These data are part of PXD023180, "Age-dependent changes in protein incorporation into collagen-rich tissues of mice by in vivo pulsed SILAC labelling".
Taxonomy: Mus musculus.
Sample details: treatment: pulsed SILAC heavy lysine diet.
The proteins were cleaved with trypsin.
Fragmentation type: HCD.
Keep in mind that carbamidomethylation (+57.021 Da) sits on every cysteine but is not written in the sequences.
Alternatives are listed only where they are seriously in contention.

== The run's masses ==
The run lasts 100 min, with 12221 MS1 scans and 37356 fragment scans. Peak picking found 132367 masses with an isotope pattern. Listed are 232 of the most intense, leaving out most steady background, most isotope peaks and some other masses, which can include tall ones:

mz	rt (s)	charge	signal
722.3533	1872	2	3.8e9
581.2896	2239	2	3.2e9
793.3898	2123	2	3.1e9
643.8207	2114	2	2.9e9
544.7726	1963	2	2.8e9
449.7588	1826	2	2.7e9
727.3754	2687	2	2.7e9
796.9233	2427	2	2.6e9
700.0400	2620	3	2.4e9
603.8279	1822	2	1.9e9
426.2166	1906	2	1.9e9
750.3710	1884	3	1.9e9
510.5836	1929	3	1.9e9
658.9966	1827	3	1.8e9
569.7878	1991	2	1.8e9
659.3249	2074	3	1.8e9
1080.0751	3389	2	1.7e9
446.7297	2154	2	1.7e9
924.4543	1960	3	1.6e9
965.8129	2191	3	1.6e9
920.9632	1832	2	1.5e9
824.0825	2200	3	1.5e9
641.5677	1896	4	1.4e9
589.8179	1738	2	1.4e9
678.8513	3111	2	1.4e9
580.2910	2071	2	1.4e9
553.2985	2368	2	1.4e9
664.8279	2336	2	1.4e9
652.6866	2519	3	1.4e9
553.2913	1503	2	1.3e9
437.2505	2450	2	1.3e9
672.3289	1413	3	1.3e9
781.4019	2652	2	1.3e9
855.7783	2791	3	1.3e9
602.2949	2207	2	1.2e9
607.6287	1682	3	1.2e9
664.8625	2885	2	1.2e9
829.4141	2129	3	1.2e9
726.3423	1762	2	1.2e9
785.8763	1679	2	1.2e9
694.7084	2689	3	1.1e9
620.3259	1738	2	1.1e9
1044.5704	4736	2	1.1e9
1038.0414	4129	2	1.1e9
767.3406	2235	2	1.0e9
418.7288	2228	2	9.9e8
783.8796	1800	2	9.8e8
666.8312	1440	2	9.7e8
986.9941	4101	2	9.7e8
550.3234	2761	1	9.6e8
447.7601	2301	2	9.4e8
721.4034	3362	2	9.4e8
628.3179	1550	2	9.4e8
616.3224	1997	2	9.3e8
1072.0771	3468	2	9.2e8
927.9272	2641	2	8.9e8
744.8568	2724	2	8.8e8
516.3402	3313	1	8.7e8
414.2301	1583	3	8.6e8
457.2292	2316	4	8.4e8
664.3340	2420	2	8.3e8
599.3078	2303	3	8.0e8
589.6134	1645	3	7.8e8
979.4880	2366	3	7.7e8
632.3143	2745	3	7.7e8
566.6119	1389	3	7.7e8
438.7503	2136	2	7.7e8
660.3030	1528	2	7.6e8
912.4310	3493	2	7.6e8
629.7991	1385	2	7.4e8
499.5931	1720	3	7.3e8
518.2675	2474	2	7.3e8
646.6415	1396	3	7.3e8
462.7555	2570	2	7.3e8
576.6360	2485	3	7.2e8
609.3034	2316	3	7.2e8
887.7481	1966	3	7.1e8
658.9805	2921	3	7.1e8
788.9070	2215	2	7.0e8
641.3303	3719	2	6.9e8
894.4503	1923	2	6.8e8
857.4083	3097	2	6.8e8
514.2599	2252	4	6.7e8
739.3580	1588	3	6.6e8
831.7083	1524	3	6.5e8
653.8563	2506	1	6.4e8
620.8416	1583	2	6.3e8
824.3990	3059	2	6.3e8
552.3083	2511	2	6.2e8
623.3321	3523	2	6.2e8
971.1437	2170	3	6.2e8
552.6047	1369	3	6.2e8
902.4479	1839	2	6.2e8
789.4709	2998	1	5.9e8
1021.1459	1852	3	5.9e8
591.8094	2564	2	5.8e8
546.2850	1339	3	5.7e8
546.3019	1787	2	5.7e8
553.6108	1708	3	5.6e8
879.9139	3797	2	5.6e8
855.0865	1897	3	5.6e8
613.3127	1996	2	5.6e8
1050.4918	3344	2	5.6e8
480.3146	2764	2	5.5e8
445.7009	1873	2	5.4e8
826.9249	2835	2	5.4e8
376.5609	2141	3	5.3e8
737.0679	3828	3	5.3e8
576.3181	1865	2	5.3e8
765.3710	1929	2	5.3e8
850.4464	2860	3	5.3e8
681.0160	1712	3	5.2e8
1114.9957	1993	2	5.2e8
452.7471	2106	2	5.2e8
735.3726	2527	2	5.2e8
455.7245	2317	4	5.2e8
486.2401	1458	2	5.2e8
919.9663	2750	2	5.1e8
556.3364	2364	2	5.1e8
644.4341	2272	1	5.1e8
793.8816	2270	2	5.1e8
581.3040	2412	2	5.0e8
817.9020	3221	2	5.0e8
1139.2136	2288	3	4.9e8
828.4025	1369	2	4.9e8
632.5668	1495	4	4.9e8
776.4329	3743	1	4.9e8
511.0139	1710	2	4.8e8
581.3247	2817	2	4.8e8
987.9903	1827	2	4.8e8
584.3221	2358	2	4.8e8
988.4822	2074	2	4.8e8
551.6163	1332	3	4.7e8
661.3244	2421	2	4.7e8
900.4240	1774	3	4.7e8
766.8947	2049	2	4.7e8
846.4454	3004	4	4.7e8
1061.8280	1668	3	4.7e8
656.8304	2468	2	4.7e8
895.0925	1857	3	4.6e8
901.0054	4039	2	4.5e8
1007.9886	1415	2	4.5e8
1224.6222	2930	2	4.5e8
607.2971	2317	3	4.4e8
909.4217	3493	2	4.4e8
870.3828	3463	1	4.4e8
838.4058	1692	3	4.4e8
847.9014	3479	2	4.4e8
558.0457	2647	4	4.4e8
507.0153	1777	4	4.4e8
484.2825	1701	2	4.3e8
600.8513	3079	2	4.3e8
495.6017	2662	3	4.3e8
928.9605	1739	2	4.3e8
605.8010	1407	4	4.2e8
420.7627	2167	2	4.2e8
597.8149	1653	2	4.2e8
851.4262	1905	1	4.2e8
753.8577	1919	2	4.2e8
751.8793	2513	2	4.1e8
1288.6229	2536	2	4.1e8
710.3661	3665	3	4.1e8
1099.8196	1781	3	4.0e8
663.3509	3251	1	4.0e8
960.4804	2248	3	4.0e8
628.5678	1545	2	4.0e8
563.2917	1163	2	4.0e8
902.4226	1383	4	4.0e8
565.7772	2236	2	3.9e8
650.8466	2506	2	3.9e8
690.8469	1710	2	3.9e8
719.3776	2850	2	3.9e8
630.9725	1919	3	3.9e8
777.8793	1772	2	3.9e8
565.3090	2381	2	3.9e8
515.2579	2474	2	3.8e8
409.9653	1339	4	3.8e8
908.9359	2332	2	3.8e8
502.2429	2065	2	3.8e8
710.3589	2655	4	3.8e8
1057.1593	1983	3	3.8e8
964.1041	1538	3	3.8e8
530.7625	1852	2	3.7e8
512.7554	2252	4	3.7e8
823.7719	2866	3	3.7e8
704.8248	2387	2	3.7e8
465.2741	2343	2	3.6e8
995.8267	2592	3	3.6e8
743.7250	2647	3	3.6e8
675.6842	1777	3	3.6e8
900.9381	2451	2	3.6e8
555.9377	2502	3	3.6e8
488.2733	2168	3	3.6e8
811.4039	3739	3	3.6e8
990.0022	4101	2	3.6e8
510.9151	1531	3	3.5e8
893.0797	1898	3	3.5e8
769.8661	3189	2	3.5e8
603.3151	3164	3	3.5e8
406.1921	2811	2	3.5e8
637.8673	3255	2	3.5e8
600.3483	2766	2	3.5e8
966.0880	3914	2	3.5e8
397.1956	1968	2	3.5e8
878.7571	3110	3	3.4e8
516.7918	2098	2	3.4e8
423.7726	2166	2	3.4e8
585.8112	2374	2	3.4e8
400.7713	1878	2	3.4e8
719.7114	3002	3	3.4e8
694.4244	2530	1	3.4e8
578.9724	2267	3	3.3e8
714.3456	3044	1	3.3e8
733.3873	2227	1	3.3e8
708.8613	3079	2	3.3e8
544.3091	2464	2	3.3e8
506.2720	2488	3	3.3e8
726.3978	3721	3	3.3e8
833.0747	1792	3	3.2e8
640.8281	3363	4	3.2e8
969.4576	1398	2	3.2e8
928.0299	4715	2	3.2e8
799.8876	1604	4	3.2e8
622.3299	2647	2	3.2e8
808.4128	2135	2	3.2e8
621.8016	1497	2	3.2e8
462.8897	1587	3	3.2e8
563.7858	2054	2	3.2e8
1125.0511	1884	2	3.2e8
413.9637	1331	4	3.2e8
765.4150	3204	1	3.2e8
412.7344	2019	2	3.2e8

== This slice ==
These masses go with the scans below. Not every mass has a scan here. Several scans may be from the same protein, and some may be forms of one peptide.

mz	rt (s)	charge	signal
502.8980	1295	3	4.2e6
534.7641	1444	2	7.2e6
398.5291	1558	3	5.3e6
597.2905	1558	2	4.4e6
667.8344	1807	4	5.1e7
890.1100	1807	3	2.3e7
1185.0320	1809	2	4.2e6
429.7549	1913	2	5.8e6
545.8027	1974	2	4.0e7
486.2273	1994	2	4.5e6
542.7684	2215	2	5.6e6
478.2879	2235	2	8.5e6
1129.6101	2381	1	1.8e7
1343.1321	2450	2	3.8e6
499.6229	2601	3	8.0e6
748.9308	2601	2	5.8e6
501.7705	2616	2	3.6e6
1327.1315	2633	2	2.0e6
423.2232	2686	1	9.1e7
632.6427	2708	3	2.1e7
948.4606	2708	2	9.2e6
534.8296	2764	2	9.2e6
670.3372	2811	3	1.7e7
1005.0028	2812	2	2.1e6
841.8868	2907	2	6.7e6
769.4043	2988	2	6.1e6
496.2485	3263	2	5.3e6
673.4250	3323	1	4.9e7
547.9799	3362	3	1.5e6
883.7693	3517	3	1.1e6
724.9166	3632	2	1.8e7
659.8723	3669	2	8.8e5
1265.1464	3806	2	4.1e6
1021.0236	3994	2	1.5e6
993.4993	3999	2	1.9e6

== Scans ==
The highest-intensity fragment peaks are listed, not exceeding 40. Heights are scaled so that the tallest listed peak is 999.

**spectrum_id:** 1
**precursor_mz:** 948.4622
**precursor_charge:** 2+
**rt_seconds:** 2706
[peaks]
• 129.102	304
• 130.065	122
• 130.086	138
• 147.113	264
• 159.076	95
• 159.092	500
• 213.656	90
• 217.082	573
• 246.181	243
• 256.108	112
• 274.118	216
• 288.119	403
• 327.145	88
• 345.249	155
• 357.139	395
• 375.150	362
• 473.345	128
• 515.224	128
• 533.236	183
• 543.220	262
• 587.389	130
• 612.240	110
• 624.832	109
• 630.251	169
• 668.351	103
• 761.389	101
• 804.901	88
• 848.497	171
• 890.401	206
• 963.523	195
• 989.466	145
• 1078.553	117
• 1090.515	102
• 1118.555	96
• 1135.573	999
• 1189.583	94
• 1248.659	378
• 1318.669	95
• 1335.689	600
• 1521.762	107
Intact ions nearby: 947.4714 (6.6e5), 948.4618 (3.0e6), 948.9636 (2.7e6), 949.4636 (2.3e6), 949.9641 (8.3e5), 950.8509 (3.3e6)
What each peak is:
147.113  y1
246.181  y2
345.249  y3
473.345  y4
587.389  y5
848.497  y7
963.523  y8
1078.553  y9
1135.573  y10
1248.659  y11
624.832  y11++
1335.689  y12
668.351  y12++
1521.762  y13
761.389  y13++
804.901  y14++
217.082  b2
288.119  b3
375.150  b4
129.102  y1-H2O
130.086  y1-NH3
1118.555  y10-NH3
1318.669  y12-NH3
357.139  b4-H2O
543.220  b5-H2O
630.251  b6-H2O
159.076  int(AS)
256.108  int(SW-H2O)
274.118  int(SW)
159.092  imm W
ID: TDASWSIGDDNFNKVVK
Probability correct: 99%
From: Collagen alpha-1(XII) chain (Col12a1, Q60847)

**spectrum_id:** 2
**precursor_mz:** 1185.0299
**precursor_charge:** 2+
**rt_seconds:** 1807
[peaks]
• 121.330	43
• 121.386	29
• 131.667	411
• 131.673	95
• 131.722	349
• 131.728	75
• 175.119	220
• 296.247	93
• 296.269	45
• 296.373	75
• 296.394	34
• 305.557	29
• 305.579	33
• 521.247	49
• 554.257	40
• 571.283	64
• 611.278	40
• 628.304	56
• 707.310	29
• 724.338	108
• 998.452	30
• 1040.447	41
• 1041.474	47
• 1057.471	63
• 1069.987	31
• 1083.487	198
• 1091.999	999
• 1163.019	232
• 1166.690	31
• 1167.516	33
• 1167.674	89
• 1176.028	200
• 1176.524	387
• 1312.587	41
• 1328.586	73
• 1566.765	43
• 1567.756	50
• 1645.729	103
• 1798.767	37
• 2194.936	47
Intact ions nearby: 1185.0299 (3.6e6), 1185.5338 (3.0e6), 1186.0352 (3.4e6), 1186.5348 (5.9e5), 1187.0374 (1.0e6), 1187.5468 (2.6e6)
What each peak is:
175.119  y1
571.283  y5
628.304  y6
1057.471  y10
1328.586  y13
1645.729  y16
1091.999  y22++
724.338  b8
1041.474  b11
1312.587  b14
1798.767  b19
2194.936  b23
554.257  y5-NH3
611.278  y6-NH3
1040.447  y10-NH3
998.452  y20-NH3++
1083.487  y22-NH3++
707.310  b8-NH3
1176.028  p-H2O++
1176.524  p-NH3++
ID: GEP[Oxidation]GPGGRP[Oxidation]GFP[Oxidation]GTP[Oxidation]GMQGPP[Oxidation]GER
Probability correct: 15%
Alternatives: GEPGP[Oxidation]GGRP[Oxidation]GFP[Oxidation]GTP[Oxidation]GMQGPP[Oxidation]GER, 15%
From: Collagen alpha-1(XII) chain (Col12a1, Q60847), if the peptide is right

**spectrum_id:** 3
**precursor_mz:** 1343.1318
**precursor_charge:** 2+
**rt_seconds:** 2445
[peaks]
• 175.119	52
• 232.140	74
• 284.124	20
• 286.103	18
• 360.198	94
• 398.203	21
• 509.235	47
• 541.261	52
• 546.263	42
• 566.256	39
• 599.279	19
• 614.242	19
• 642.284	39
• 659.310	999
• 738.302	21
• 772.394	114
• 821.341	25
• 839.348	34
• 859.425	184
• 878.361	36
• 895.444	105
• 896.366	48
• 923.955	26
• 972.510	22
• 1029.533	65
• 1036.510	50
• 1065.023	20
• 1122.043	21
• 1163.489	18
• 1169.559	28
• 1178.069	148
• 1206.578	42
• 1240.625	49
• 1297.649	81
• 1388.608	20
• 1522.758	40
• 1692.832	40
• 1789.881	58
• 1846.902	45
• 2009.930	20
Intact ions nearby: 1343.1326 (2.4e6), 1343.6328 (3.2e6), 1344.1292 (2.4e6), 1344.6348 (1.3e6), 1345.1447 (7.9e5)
What each peak is:
175.119  y1
232.140  y2
360.198  y3
546.263  y5
659.310  y6
772.394  y7
859.425  y8
972.510  y9
1029.533  y10
1240.625  y12
1297.649  y13
1522.758  y15
1692.832  y17
1789.881  y18
895.444  y18++
1846.902  y19
923.955  y19++
1036.510  y21++
1065.023  y22++
1178.069  y24++
1206.578  y25++
614.242  b7
839.348  b9
896.366  b10
1163.489  b13
1388.608  b15
642.284  y6-NH3
1169.559  y24-NH3++
821.341  b9-H2O
878.361  b10-H2O
2009.930  b22-NH3
284.124  int(GP[Oxidation]P[Oxidation])
509.235  int(P[Oxidation]P[Oxidation]GPQ)
566.256  int(P[Oxidation]P[Oxidation]GPQG)
ID: GDTGP[Oxidation]P[Oxidation]GPQGPP[Oxidation]GPQGPNGLSIP[Oxidation]GEQGR
Probability correct: 75%
From: Collagen alpha-1(XII) chain (Col12a1, Q60847), if the peptide is right

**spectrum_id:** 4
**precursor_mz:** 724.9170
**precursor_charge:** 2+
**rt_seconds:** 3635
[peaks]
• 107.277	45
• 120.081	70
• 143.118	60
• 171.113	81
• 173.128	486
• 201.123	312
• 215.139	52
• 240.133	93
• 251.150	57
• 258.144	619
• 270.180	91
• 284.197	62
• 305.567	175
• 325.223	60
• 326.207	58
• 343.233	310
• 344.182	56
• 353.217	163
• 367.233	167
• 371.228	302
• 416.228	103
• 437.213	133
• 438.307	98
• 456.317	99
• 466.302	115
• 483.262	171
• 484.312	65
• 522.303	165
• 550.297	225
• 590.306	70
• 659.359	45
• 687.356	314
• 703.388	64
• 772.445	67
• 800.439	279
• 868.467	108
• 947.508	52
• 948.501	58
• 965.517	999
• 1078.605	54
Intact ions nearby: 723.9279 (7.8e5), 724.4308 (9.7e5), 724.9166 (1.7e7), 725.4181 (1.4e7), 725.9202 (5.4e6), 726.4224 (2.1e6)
What each peak is:
416.228  y3
868.467  y7
965.517  y8
483.262  y8++
1078.605  y9
201.123  b2
258.144  b3
371.228  b4
484.312  b5
240.133  b3-H2O
353.217  b4-H2O
466.302  b5-H2O
173.128  a2
343.233  a4
456.317  a5
143.118  int(GL-CO)
171.113  int(GL)
251.150  int(IH)
270.180  int(VGL)
284.197  int(GLL)
437.213  int(PPQN)
550.297  int(PPQNI)
590.306  int(PQNIH)
687.356  int(PPQNIH)
703.388  int(PQNIHI)
120.081  imm F
ID: TVGLLPPQNIHIF
Probability correct: 99%
From: Collagen alpha-1(XII) chain (Col12a1, Q60847)

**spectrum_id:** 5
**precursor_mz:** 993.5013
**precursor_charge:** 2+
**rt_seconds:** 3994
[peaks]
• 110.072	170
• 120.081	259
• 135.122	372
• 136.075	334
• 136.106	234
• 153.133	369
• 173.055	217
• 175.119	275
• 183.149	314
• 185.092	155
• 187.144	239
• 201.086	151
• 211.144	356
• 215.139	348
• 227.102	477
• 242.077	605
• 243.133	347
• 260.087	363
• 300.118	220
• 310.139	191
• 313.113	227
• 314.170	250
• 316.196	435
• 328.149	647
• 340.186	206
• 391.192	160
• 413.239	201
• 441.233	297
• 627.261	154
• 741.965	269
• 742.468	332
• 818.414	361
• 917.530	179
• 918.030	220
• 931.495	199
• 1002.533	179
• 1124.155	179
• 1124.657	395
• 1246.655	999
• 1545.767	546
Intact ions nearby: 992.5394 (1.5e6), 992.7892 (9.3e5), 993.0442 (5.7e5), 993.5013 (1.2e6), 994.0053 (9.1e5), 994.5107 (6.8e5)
What each peak is:
175.119  y1
391.192  y3
818.414  y6
931.495  y7
1002.533  y8
1246.655  y10
1545.767  y13
211.144  b2
340.186  b3
441.233  b4
183.149  a2
413.239  a4
300.118  int(PSD)
310.139  int(PET-H2O)
328.149  int(PET)
627.261  int(PETPSD)
120.081  imm F
ID: LPETPSDPFAIWQITDR
Probability correct: 99%
From: Collagen alpha-1(XII) chain (Col12a1, Q60847)

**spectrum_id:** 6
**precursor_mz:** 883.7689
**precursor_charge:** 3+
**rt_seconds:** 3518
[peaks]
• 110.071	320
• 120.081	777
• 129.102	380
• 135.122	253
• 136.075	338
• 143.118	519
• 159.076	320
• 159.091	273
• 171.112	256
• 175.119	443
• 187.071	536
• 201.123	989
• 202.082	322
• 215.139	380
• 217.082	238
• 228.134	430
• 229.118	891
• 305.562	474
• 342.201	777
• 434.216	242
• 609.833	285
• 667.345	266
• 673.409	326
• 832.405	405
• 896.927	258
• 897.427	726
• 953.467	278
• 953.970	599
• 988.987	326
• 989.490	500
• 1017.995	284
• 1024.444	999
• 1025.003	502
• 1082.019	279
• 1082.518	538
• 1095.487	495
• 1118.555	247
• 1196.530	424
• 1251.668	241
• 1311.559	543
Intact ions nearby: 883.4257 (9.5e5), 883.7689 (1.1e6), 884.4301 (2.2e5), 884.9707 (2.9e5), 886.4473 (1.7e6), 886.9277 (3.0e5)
What each peak is:
1017.995  y17++
187.071  b2
129.102  y1-H2O
434.216  y7-H2O++
1082.518  y9-NH3
159.076  a2
110.071  imm H
120.081  imm F
136.075  imm Y
ID: GEVQTVTFDTDEVKTLFYGSFHK picked at isotope +1
Probability correct: 45%
From: Collagen alpha-1(XII) chain (Col12a1, Q60847), if the peptide is right

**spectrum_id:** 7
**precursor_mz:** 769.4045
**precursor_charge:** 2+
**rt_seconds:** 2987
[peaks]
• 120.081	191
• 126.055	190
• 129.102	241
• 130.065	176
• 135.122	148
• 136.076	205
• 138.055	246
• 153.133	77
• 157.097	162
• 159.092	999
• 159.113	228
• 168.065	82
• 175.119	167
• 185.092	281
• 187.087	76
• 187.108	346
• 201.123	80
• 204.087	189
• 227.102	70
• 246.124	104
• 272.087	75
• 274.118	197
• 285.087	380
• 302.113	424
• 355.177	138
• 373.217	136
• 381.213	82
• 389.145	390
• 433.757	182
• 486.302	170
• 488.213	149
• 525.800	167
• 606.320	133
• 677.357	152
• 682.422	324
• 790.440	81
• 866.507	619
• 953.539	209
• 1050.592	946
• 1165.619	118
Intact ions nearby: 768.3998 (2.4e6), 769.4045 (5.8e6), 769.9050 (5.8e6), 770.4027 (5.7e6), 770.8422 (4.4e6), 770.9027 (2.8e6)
What each peak is:
153.133  y1
373.217  y3
486.302  y4
682.422  y6
866.507  y8
433.757  y8++
953.539  y9
1050.592  y10
525.800  y10++
1165.619  y11
187.108  b2
488.213  b4
135.122  y1-H2O
355.177  b3-H2O
159.113  a2
157.097  int(PS-CO)
185.092  int(PS)
246.124  int(SW-CO)
274.118  int(SW)
302.113  int(WD)
381.213  int(PSPV)
389.145  int(SWD)
136.076  imm Y
159.092  imm W
ID: VSWDPSPSPVLGYK[Label:13C(6)]
Probability correct: 99%
From: Collagen alpha-1(XII) chain (Col12a1, Q60847)

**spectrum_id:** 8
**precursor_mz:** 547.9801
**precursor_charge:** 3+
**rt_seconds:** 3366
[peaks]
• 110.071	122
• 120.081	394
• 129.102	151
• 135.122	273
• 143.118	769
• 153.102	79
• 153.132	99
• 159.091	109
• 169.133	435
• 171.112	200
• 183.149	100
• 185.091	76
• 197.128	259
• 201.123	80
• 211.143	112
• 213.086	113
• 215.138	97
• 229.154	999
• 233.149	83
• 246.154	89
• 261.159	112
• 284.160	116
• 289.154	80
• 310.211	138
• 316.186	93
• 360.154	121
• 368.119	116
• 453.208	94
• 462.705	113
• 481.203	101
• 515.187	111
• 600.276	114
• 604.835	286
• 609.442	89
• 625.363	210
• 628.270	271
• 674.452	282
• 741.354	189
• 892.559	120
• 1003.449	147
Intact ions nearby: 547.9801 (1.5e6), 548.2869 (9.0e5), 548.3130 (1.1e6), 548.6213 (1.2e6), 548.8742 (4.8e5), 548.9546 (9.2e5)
What each peak is:
153.132  y1
625.363  y5
604.835  y10++
171.112  b2
135.122  y1-H2O
153.102  b2-H2O
143.118  a2
360.154  int(PDF)
120.081  imm F
ID: GIEK[Label:13C(6)]PPFELPDFIK[Label:13C(6)]
Probability correct: 45%
From: Splicing factor 3B subunit 2 (Sf3b2, Q3UJB0), if the peptide is right

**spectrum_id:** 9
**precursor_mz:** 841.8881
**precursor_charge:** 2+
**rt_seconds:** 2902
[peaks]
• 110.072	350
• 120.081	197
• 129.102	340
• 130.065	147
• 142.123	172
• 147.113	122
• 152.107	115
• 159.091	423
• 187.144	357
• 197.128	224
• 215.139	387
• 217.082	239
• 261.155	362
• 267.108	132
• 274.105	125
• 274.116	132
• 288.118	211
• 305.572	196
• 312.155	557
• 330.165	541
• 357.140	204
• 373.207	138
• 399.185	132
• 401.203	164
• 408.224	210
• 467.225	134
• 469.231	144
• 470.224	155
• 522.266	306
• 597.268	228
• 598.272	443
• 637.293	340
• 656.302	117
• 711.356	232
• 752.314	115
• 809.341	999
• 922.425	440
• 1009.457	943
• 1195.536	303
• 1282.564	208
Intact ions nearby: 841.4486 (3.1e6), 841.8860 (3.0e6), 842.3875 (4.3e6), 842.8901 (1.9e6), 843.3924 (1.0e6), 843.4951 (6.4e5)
What each peak is:
147.113  y1
261.155  y2
408.224  y3
522.266  y4
637.293  y5
752.314  y6
809.341  y7
922.425  y8
1009.457  y9
1195.536  y10
598.272  y10++
1282.564  y11
215.139  b2
330.165  b3
401.203  b4
129.102  y1-H2O
197.128  b2-H2O
312.155  b3-H2O
470.224  b5-H2O
656.302  b6-H2O
187.144  a2
373.207  a4
217.082  int(TD)
274.105  int(DAS)
274.116  int(SW)
288.118  int(TDA)
120.081  imm F
159.091  imm W
ID: LTDASWSIGDDNFNK
Probability correct: 99%
From: Collagen alpha-1(XII) chain (Col12a1, Q60847)

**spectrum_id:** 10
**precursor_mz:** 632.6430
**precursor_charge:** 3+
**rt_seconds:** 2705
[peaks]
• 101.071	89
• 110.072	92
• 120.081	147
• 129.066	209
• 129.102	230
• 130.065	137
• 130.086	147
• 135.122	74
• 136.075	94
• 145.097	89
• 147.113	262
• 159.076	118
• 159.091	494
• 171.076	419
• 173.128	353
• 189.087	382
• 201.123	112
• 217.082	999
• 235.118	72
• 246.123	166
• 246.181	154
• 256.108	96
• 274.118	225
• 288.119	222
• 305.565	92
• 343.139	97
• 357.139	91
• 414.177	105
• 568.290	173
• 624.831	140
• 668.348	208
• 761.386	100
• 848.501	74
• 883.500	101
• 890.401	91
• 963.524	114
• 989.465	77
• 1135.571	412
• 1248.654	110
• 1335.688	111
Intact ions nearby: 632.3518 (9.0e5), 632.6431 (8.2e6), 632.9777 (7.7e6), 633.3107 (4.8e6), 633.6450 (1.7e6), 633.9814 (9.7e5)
The same neutral mass as scan 1, at another charge and at about the same time. Recurring here: scan 1's y7, y8, y10, y11, y11++, y12, y12++ and y13++.
What each peak is:
147.113  y1
246.181  y2
173.128  y3++
848.501  y7
963.524  y8
1135.571  y10
568.290  y10++
1248.654  y11
624.831  y11++
1335.688  y12
668.348  y12++
761.386  y13++
217.082  b2
288.119  b3
129.102  y1-H2O
130.086  y1-NH3
357.139  b4-H2O
189.087  a2
159.076  int(AS)
201.123  int(SI)
246.123  int(SW-CO)
256.108  int(SW-H2O)
274.118  int(SW)
120.081  imm F
159.091  imm W
ID: TDASWSIGDDNFNKVVK
Probability correct: 99%
From: Collagen alpha-1(XII) chain (Col12a1, Q60847)

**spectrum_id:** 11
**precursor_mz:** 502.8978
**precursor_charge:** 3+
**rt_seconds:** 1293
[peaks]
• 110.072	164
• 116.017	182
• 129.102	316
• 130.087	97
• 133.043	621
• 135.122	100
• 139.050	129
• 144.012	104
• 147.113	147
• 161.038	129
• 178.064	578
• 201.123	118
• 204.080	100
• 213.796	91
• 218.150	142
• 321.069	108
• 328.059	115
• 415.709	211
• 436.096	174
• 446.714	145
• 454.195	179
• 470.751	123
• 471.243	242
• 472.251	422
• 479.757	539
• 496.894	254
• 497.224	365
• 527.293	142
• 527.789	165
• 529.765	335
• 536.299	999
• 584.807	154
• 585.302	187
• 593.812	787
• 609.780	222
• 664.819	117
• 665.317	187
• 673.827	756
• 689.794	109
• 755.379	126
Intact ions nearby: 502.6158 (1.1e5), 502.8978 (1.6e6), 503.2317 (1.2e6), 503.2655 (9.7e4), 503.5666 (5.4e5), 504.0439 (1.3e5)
What each peak is:
147.113  y1
218.150  y2
479.757  y8++
536.299  y9++
593.812  y10++
673.827  y11++
321.069  b2
436.096  b3
129.102  y1-H2O
130.087  y1-NH3
201.123  y2-NH3
470.751  y8-H2O++
471.243  y8-NH3++
527.293  y9-H2O++
527.789  y9-NH3++
584.807  y10-H2O++
585.302  y10-NH3++
664.819  y11-H2O++
665.317  y11-NH3++
133.043  a1
496.894  p-H2O+++
497.224  p-NH3+++
ID: CCDIPSRRDEAK
Probability correct: 99%
From: Collagen alpha-1(XII) chain (Col12a1, Q60847)

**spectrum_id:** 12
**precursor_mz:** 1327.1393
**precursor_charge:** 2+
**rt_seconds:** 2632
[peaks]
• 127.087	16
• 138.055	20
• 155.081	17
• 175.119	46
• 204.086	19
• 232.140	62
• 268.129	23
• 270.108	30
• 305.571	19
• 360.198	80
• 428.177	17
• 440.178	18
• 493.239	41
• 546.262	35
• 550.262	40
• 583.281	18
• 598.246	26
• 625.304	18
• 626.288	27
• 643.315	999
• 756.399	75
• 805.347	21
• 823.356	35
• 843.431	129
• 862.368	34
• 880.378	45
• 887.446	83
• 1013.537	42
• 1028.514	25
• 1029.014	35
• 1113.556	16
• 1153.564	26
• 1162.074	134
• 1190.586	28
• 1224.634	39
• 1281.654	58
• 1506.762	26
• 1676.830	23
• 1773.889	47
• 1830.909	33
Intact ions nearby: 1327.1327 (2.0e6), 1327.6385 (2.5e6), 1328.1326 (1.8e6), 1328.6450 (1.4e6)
What each peak is:
175.119  y1
232.140  y2
360.198  y3
546.262  y5
643.315  y6
756.399  y7
843.431  y8
1013.537  y10
1224.634  y12
1281.654  y13
1506.762  y15
1676.830  y17
1773.889  y18
887.446  y18++
1830.909  y19
1028.514  y21++
1113.556  y23++
1162.074  y24++
1190.586  y25++
428.177  b5
598.246  b7
823.356  b9
880.378  b10
625.304  y6-H2O
626.288  y6-NH3
1153.564  y24-NH3++
805.347  b9-H2O
862.368  b10-H2O
127.087  int(GP-CO)
155.081  int(GP)
268.129  int(GPP[Oxidation])
493.239  int(PP[Oxidation]GPQ)
550.262  int(PP[Oxidation]GPQG)
1029.014  y21++ isotope
ID: GDTGPP[Oxidation]GPQGPP[Oxidation]GPQGPNGLSIPGEQGR
Probability correct: 70%
From: Collagen alpha-1(XII) chain (Col12a1, Q60847), if the peptide is right

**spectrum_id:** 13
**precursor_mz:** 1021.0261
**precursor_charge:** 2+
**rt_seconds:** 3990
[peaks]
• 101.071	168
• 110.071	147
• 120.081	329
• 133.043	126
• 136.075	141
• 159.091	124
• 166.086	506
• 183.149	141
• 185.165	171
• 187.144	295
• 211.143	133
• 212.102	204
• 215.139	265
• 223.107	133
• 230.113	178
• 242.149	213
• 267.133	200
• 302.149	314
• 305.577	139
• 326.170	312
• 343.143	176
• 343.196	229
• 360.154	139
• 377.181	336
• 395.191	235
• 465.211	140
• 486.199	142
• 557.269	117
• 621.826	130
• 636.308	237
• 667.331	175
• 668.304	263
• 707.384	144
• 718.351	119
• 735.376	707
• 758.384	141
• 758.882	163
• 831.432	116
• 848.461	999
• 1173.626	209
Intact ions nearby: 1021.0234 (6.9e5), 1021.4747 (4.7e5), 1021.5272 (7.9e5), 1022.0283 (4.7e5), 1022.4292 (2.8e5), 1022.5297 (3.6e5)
What each peak is:
166.086  y1
267.133  y2
395.191  y3
636.308  b6
735.376  b7
848.461  b8
1173.626  b11
667.331  b12++
377.181  y3-H2O
718.351  b7-NH3
831.432  b8-NH3
758.384  b14-H2O++
758.882  b14-NH3++
707.384  a7
183.149  int(LP-CO)
187.144  int(TL-CO)
211.143  int(LP)
212.102  int(QT-H2O)
215.139  int(TL)
230.113  int(QT)
242.149  int(LQ)
326.170  int(PLD)
343.196  int(TLQ)
486.199  int(PLDC)
101.071  imm Q
110.071  imm H
120.081  imm F
133.043  imm C(cam)
ID: IGVDNHVLPLDCVTLQTF
Probability correct: 90%
From: Glycogen debranching enzyme (Agl, F8VPN4)

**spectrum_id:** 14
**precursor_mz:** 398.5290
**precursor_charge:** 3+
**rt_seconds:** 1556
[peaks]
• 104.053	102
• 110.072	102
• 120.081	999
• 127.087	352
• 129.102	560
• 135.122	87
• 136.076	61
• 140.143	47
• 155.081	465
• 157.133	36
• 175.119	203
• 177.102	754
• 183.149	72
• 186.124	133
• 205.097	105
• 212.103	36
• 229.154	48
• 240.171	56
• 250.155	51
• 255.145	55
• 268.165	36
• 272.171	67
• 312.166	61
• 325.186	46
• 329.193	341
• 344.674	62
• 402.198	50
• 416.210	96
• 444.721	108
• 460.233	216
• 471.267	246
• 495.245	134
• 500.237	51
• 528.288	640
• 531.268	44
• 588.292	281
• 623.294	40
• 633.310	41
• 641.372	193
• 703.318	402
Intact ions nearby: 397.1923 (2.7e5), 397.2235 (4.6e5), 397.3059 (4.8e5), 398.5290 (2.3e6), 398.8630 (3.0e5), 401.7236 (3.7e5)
What each peak is:
175.119  y1
272.171  y2
329.193  y3
460.233  y4
531.268  y5
588.292  y6
703.318  y7
416.210  y8++
444.721  y9++
495.245  y10++
205.097  b2
255.145  y2-NH3
312.166  y3-NH3
177.102  a2
127.087  int(GP-CO)
155.081  int(GP)
186.124  int(GK)
402.198  int(TGKD)
104.053  imm M
120.081  imm F
ID: GFTGKDGAMGPR
Probability correct: 99%
From: Collagen alpha-1(XII) chain (Col12a1, Q60847)

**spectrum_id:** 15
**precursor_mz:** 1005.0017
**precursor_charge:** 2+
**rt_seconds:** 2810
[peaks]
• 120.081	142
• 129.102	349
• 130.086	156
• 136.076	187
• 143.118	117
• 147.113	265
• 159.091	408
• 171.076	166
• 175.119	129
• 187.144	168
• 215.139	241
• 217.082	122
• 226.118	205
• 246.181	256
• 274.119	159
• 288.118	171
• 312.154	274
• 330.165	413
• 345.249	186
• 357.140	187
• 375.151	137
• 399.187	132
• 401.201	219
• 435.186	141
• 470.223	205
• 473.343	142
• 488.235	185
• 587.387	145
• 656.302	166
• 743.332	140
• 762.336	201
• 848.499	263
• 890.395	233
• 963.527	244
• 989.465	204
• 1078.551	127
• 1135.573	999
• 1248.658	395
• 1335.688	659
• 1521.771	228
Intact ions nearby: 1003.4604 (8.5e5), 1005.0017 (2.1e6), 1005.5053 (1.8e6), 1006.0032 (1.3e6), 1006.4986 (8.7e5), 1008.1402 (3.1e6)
Compared with scan 1, this peptide measures about 113.08 Da heavier. Shared peaks include that scan's y5, y7, y8, y9, y10, y11, y12 and y13. Moved by the same mass: that scan's b2 to 330.165 (b3 here), b3 to 401.201 (b4 here), b4 to 488.235 (b5 here).
What each peak is:
147.113  y1
246.181  y2
345.249  y3
473.343  y4
587.387  y5
848.499  y7
963.527  y8
1078.551  y9
1135.573  y10
1248.658  y11
1335.688  y12
1521.771  y13
215.139  b2
330.165  b3
401.201  b4
488.235  b5
129.102  y1-H2O
130.086  y1-NH3
312.154  b3-H2O
470.223  b5-H2O
656.302  b6-H2O
743.332  b7-H2O
187.144  a2
217.082  int(TD)
274.119  int(SW)
288.118  int(TDA)
375.151  int(TDAS)
120.081  imm F
159.091  imm W
ID: LTDASWSIGDDNFNKVVK
Probability correct: 99%
From: Collagen alpha-1(XII) chain (Col12a1, Q60847)

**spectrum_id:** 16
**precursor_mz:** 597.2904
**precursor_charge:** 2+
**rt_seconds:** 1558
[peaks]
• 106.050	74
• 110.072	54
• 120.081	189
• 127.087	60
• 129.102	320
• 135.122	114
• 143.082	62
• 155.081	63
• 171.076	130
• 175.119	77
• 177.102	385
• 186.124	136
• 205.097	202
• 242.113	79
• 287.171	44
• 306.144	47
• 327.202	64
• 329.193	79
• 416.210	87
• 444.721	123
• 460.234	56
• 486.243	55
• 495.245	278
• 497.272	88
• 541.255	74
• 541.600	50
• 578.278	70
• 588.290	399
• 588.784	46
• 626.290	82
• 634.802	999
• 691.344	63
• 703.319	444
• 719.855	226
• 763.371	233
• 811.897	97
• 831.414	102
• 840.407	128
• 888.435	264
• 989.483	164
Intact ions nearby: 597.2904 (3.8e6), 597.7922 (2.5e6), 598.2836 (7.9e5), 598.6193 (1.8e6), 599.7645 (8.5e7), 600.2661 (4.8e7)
The same neutral mass as scan 14, at another charge and at about the same time. Recurring here: that scan's y1, y3, y4, y6, y7, y8++, y9++ and y10++.
What each peak is:
175.119  y1
329.193  y3
460.234  y4
588.290  y6
703.319  y7
831.414  y8
416.210  y8++
888.435  y9
444.721  y9++
989.483  y10
495.245  y10++
205.097  b2
306.144  b3
486.243  y10-H2O++
177.102  a2
127.087  int(GP-CO)
155.081  int(GP)
186.124  int(GK)
287.171  int(TGK)
120.081  imm F
ID: GFTGKDGAMGPR
Probability correct: 99%
From: Collagen alpha-1(XII) chain (Col12a1, Q60847)

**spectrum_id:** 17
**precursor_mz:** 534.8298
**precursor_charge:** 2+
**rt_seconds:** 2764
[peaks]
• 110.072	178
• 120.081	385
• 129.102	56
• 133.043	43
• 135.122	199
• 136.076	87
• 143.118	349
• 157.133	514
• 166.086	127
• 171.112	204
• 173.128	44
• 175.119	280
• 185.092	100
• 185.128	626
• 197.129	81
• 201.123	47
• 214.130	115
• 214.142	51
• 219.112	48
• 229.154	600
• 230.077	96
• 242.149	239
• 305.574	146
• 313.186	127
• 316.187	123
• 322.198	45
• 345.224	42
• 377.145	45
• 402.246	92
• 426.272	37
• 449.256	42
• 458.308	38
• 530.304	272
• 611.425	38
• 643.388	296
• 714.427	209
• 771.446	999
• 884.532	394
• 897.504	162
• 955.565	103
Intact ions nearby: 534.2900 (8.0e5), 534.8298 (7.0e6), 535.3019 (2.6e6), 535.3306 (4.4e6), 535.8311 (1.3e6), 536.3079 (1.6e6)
What each peak is:
175.119  y1
402.246  y3
530.304  y4
643.388  y5
322.198  y5++
714.427  y6
771.446  y7
884.532  y8
955.565  y9
185.128  b2
426.272  b5
157.133  a2
143.118  int(LG-CO)
171.112  int(LG)
242.149  int(LQ)
313.186  int(ALQ)
ID: LALGALQNIR
Probability correct: 99%
From: Collagen alpha-1(XII) chain (Col12a1, Q60847)

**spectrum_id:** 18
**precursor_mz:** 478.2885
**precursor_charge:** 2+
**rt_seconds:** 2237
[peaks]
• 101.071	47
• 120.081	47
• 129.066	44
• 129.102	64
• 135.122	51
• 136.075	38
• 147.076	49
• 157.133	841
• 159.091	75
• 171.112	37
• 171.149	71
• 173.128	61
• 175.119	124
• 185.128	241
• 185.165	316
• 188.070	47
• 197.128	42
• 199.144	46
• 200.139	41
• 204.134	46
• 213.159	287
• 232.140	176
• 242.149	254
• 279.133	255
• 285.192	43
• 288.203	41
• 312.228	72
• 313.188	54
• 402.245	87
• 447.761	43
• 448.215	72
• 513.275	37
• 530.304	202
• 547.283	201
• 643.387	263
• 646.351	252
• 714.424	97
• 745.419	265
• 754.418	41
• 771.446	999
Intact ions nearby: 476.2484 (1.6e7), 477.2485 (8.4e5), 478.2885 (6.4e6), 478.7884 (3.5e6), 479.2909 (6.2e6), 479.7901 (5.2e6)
Compared with scan 17, the neutral mass is about 113.08 Da lighter. Recurring here: scan 17's y1, y3, y4, y5, y6 and y7. Moved by the same mass: scan 17's b5 to 313.188 (b4 here).
What each peak is:
175.119  y1
288.203  y2
402.245  y3
530.304  y4
643.387  y5
714.424  y6
771.446  y7
185.128  b2
242.149  b3
313.188  b4
513.275  y4-NH3
754.418  y7-NH3
157.133  a2
285.192  a4
129.066  int(GA)
171.112  int(LG)
101.071  imm Q
ID: ALGALQNIR
Probability correct: 99%
From: Collagen alpha-1(XII) chain (Col12a1, Q60847)

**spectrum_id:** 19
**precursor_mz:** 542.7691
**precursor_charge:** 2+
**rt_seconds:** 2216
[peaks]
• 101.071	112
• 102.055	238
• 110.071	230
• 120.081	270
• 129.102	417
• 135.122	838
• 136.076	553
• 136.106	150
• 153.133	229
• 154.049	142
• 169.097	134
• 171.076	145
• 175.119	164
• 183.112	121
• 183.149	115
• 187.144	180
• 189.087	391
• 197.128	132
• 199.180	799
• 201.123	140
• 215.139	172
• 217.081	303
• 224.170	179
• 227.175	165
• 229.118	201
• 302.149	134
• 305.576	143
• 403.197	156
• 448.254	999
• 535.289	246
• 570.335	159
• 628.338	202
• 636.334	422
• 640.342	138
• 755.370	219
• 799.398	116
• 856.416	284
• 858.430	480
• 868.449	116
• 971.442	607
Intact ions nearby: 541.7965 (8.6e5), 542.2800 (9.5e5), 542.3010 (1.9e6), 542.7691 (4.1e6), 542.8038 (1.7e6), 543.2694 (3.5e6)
What each peak is:
448.254  y4
535.289  y5
636.334  y6
799.398  y7
856.416  y8
971.442  y9
229.118  b2
129.102  y1-H2O
201.123  a2
302.149  int(PGF)
120.081  imm F
136.076  imm Y
ID: LDGYTSPGFK
Probability correct: 99%
From: Collagen alpha-1(XII) chain (Col12a1, Q60847)

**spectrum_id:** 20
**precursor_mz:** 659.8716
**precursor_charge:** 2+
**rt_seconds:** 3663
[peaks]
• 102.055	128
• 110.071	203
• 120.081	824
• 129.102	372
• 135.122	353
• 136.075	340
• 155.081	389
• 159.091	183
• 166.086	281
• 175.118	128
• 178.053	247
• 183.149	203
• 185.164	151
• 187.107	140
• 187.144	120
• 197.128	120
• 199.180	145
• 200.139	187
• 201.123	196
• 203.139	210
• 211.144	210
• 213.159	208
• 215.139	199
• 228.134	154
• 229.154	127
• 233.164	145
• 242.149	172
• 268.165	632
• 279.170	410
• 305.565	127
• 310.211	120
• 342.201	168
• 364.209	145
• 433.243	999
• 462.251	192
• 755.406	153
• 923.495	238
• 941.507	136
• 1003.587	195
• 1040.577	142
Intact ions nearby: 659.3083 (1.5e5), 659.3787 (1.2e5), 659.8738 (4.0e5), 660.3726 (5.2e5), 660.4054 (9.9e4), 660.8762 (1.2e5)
What each peak is:
166.086  y1
279.170  y2
755.406  b7
941.507  b9
1040.577  b10
923.495  b9-H2O
462.251  b9-H2O++
310.211  int(PIV)
120.081  imm F
ID: FGKPDPIVSVIF
Probability correct: 75%
From: Myoferlin (Myof, Q69ZN7), if the peptide is right

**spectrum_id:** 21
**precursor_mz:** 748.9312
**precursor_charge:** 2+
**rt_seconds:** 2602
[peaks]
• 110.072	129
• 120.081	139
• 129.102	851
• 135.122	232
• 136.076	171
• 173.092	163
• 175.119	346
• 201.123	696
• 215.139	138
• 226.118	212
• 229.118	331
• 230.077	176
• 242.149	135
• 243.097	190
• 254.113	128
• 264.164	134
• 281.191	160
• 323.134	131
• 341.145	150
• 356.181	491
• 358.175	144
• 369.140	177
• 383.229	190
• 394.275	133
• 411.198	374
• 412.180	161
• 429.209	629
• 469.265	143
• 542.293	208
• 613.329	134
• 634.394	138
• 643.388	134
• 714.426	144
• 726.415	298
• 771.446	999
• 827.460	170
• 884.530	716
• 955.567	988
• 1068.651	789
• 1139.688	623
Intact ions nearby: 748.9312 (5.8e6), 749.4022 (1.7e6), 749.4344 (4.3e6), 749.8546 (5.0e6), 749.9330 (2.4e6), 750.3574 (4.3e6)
Compared with scan 17, the neutral mass is about 428.20 Da heavier. Shared peaks include that scan's y1, y5, y6, y7, y8 and y9. Shifted by that mass: that scan's b2 to 613.329 (b6 here).
What each peak is:
175.119  y1
643.388  y5
714.426  y6
771.446  y7
884.530  y8
955.567  y9
1068.651  y10
1139.688  y11
634.394  y12++
230.077  b2
358.175  b3
429.209  b4
542.293  b5
613.329  b6
726.415  b7
341.145  b3-NH3
411.198  b4-H2O
412.180  b4-NH3
242.149  int(LQ)
ID: NDKALALGALQNIR
Probability correct: 99%
From: Collagen alpha-1(XII) chain (Col12a1, Q60847)

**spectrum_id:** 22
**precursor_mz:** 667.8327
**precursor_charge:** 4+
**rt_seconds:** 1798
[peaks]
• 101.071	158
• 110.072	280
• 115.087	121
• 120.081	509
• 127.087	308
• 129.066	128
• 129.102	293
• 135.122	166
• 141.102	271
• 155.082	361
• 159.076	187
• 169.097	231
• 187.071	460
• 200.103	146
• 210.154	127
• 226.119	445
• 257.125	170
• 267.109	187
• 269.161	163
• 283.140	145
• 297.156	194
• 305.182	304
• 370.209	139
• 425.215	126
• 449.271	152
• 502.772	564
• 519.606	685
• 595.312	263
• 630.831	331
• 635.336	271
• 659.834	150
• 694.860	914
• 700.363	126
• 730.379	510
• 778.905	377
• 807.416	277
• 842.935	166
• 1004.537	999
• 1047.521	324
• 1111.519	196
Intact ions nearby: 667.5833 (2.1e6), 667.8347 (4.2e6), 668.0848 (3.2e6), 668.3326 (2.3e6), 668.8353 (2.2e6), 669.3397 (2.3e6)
What each peak is: no assignments
ID: no peptide assigned

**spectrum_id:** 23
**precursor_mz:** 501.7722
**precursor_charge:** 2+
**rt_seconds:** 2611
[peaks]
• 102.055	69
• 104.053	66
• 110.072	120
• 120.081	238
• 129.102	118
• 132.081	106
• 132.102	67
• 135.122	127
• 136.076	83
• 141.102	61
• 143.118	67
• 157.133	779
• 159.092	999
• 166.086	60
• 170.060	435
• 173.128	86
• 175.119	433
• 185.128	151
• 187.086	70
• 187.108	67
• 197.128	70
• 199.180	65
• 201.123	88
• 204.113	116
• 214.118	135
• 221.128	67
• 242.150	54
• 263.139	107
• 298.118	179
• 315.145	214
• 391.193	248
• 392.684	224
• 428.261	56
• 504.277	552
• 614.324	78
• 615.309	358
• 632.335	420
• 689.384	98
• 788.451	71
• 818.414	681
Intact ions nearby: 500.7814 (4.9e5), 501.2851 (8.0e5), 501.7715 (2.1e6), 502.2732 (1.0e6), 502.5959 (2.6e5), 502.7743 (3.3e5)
Against scan 5, the neutral mass is about 983.46 Da lighter. Shared peaks include scan 5's y1, y3 and y6.
What each peak is:
175.119  y1
391.193  y3
504.277  y4
632.335  y5
818.414  y6
185.128  b2
614.324  y5-H2O
615.309  y5-NH3
157.133  a2
242.150  int(QI)
315.145  int(WQ)
159.092  imm W
ID: AIWQITDR
Probability correct: 99%
From: Collagen alpha-1(XII) chain (Col12a1, Q60847)

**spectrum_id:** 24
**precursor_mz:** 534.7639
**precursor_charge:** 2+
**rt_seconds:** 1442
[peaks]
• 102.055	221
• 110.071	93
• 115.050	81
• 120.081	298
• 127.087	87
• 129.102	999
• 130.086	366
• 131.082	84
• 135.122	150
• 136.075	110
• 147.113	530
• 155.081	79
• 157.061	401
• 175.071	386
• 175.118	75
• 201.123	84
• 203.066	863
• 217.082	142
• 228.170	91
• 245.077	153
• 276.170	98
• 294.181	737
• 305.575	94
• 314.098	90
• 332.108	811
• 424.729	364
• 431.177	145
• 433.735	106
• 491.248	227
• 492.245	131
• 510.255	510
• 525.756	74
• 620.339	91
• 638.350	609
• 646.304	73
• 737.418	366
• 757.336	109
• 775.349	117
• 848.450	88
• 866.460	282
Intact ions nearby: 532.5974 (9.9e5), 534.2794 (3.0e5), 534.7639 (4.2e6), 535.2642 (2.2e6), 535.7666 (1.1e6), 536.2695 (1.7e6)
What each peak is:
147.113  y1
294.181  y2
510.255  y4
638.350  y5
737.418  y6
866.460  y7
433.735  y7++
491.248  y8++
203.066  b2
332.108  b3
431.177  b4
646.304  b6
775.349  b7
129.102  y1-H2O
130.086  y1-NH3
276.170  y2-H2O
492.245  y4-H2O
620.339  y5-H2O
848.450  y7-H2O
424.729  y7-H2O++
314.098  b3-H2O
757.336  b7-H2O
175.071  a2
525.756  p-H2O++
217.082  int(SE)
228.170  int(VK)
245.077  int(DE)
102.055  imm E
120.081  imm F
ID: SDEVKSEFK
Probability correct: 99%
From: Collagen alpha-1(XII) chain (Col12a1, Q60847)

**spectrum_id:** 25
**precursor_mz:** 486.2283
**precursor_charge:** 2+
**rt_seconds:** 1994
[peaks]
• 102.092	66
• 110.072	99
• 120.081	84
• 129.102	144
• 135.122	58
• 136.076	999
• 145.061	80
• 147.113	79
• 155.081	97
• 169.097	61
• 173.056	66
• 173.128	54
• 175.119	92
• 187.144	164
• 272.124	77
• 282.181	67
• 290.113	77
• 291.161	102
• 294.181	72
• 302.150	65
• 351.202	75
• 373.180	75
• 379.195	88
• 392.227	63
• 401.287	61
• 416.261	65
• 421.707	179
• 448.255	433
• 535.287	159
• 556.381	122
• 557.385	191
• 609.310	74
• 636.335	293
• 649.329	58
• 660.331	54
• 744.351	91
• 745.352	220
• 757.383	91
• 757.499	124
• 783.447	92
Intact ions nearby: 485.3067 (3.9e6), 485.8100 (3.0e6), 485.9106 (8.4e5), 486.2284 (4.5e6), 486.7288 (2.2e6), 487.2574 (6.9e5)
Compared with scan 19, this peptide measures about 113.08 Da lighter. Recurring here: scan 19's y4, y5 and y6.
What each peak is:
147.113  y1
294.181  y2
351.202  y3
448.255  y4
535.287  y5
636.335  y6
173.056  b2
129.102  y1-H2O
145.061  a2
155.081  int(PG)
302.150  int(PGF)
120.081  imm F
136.076  imm Y
ID: DGYTSPGFK
Probability correct: 99%
From: Collagen alpha-1(XII) chain (Col12a1, Q60847)

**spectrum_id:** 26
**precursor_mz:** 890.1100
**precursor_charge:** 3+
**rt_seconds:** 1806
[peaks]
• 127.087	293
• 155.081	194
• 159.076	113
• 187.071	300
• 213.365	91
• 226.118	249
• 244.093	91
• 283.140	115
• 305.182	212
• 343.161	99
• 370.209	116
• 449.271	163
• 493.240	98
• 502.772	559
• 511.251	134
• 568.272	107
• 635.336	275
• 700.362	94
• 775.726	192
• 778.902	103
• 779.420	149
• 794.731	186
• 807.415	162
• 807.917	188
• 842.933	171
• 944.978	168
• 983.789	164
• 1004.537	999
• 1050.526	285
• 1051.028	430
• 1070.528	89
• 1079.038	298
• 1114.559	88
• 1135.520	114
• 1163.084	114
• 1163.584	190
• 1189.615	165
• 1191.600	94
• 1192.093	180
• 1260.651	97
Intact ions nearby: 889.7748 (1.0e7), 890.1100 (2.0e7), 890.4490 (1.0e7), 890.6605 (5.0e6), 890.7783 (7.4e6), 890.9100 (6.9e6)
What each peak is:
1189.615  y12
1260.651  y13
778.902  y17++
807.415  y18++
1192.093  y24++
807.917  y18++ isotope
ID: M[Oxidation]HWGLCPRGPGAAAVAAAGSFWGPAR picked at isotope +1
Probability correct: 55%
Alternatives: VENPNSTSVRSATLGHPRMVMMPR picked at isotope +1, 15%
From: Isoleucine--tRNA ligase, mitochondrial (Iars2, Q8BIJ6), if the peptide is right

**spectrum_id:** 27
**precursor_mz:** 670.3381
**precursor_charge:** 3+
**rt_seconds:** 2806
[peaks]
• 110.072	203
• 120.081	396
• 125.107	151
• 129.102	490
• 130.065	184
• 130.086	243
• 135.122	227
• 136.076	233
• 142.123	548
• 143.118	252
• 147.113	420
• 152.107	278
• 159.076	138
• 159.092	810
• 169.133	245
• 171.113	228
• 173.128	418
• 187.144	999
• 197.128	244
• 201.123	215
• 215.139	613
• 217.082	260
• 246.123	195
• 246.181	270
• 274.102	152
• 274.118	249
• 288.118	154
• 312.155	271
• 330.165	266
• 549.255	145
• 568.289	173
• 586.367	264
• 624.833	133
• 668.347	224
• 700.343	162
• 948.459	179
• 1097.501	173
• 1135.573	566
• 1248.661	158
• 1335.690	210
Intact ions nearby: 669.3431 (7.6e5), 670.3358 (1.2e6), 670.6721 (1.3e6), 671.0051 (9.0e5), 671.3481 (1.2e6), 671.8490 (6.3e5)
The same neutral mass as scan 15, in a different charge state and at about the same time. The peaks in common include scan 15's b2, b3, y1, y2, y10, y11 and y12.
What each peak is:
147.113  y1
246.181  y2
173.128  y3++
1135.573  y10
568.289  y10++
1248.661  y11
624.833  y11++
1335.690  y12
668.347  y12++
948.459  y17++
215.139  b2
330.165  b3
129.102  y1-H2O
130.086  y1-NH3
197.128  b2-H2O
312.155  b3-H2O
187.144  a2
143.118  int(IG-CO)
159.076  int(AS)
171.113  int(IG)
201.123  int(SI)
217.082  int(TD)
246.123  int(SW-CO)
274.102  int(DAS)
274.118  int(SW)
288.118  int(TDA)
120.081  imm F
159.092  imm W
ID: LTDASWSIGDDNFNKVVK
Probability correct: 99%
From: Collagen alpha-1(XII) chain (Col12a1, Q60847)

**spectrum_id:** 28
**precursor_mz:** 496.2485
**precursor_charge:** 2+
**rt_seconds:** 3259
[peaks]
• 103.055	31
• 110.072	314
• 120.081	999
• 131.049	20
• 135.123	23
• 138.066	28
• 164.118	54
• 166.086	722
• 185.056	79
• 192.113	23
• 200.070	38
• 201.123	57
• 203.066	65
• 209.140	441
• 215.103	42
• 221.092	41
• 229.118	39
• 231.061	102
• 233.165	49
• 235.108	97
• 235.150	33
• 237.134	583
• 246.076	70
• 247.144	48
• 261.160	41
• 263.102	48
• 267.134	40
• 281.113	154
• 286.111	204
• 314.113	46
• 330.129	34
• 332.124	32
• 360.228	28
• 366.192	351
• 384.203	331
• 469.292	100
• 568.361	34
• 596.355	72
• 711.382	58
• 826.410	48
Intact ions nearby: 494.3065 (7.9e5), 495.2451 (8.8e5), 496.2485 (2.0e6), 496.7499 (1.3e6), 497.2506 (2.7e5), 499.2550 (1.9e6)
What each peak is:
166.086  y1
281.113  y2
237.134  b2
384.203  b3
596.355  b5
711.382  b6
826.410  b7
263.102  y2-H2O
366.192  b3-H2O
209.140  a2
568.361  a5
203.066  int(DD-CO)
215.103  int(VD)
231.061  int(DD)
233.165  int(FI-CO)
247.144  int(VF)
261.160  int(FI)
330.129  int(VDD)
360.228  int(VFI)
110.072  imm H
120.081  imm F
ID: HVFIVDDF
Probability correct: 98%
From: Collagen alpha-1(XII) chain (Col12a1, Q60847)

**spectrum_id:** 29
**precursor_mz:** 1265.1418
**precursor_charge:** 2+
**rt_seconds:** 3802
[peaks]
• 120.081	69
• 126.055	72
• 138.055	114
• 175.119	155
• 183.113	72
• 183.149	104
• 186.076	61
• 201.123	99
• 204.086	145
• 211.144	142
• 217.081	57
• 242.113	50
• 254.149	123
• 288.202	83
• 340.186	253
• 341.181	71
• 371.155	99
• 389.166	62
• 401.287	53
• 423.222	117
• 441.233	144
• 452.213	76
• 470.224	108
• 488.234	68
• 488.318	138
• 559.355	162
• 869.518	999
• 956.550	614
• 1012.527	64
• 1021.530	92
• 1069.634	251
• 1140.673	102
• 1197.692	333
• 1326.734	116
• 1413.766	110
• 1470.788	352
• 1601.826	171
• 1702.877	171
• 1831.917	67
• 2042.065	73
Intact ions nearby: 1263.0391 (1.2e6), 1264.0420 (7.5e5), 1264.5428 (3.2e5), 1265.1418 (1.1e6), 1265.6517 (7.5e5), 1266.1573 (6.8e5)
What each peak is:
175.119  y1
288.202  y2
401.287  y3
488.318  y4
559.355  y5
869.518  y9
956.550  y10
1069.634  y11
1140.673  y12
1197.692  y13
1326.734  y14
1413.766  y15
1470.788  y16
1601.826  y17
1702.877  y18
1831.917  y19
2042.065  y21
1021.530  y21++
201.123  b2
488.234  b5
1012.527  y21-H2O++
183.113  b2-H2O
254.149  b3-H2O
341.181  b4-H2O
470.224  b5-H2O
183.149  int(PL-CO)
211.144  int(PL)
217.081  int(SE)
242.113  int(SPG)
340.186  int(EPL)
389.166  int(TASE)
441.233  int(PLET)
ID: VTASEPLETMGSEGALSPGGVASLLR
Probability correct: 99%
From: Complement C4-B (C4b, P01029)

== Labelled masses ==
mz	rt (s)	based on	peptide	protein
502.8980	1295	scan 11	CCDIPSRRDEAK	Col12a1
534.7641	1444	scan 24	SDEVKSEFK	Col12a1
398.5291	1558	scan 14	GFTGKDGAMGPR	Col12a1
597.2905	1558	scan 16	GFTGKDGAMGPR	Col12a1
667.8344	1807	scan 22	not assigned	-
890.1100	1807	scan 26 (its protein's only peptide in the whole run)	M[Oxidation]HWGLCPRGPGAAAVAAAGSFWGPAR picked at isotope +1 (uncertain)	Iars2, if the peptide is right (rests on one peptide)
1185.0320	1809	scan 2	GEP[Oxidation]GPGGRP[Oxidation]GFP[Oxidation]GTP[Oxidation]GMQGPP[Oxidation]GER (only a guess)	Col12a1, if the peptide is right
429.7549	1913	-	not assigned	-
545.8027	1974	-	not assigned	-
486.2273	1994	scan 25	DGYTSPGFK	Col12a1
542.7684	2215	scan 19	LDGYTSPGFK	Col12a1
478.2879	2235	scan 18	ALGALQNIR	Col12a1
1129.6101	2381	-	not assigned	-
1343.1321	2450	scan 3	GDTGP[Oxidation]P[Oxidation]GPQGPP[Oxidation]GPQGPNGLSIP[Oxidation]GEQGR (uncertain)	Col12a1, if the peptide is right
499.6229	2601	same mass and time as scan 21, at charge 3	NDKALALGALQNIR	Col12a1
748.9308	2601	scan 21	NDKALALGALQNIR	Col12a1
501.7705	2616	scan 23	AIWQITDR	Col12a1
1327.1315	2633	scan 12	GDTGPP[Oxidation]GPQGPP[Oxidation]GPQGPNGLSIPGEQGR (uncertain)	Col12a1, if the peptide is right
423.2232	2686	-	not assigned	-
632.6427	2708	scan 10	TDASWSIGDDNFNKVVK	Col12a1
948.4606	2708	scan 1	TDASWSIGDDNFNKVVK	Col12a1
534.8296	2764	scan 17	LALGALQNIR	Col12a1
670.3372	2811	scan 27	LTDASWSIGDDNFNKVVK	Col12a1
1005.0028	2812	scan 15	LTDASWSIGDDNFNKVVK	Col12a1
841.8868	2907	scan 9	LTDASWSIGDDNFNK	Col12a1
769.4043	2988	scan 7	VSWDPSPSPVLGYK[Label:13C(6)]	Col12a1
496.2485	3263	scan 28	HVFIVDDF	Col12a1
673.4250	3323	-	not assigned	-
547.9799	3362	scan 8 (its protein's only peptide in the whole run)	GIEK[Label:13C(6)]PPFELPDFIK[Label:13C(6)] (only a guess)	Sf3b2, if the peptide is right (rests on one peptide)
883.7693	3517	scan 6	GEVQTVTFDTDEVKTLFYGSFHK picked at isotope +1 (only a guess)	Col12a1, if the peptide is right
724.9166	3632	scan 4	TVGLLPPQNIHIF	Col12a1
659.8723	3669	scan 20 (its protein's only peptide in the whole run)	FGKPDPIVSVIF (uncertain)	Myof, if the peptide is right (rests on one peptide)
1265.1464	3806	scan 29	VTASEPLETMGSEGALSPGGVASLLR	C4b
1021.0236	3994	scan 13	IGVDNHVLPLDCVTLQTF	Agl
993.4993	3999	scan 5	LPETPSDPFAIWQITDR	Col12a1

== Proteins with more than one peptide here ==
- Scans 1, 4, 5, 7, 9, 10, 11, 14, 15, 16, 17, 18, 19, 21, 23, 24, 25, 27 and 28: 16 peptides of Collagen alpha-1(XII) chain (Col12a1, Q60847). These scans cover residues 2115-2127, 2136-2149, 2329-2346, 2371-2379, 2384-2397, 2481-2488, 2515-2524, 2588-2604, 2722-2733 and 2844-2855 of its 3120 residues. Scans 2, 3, 6 and 12 may belong here too.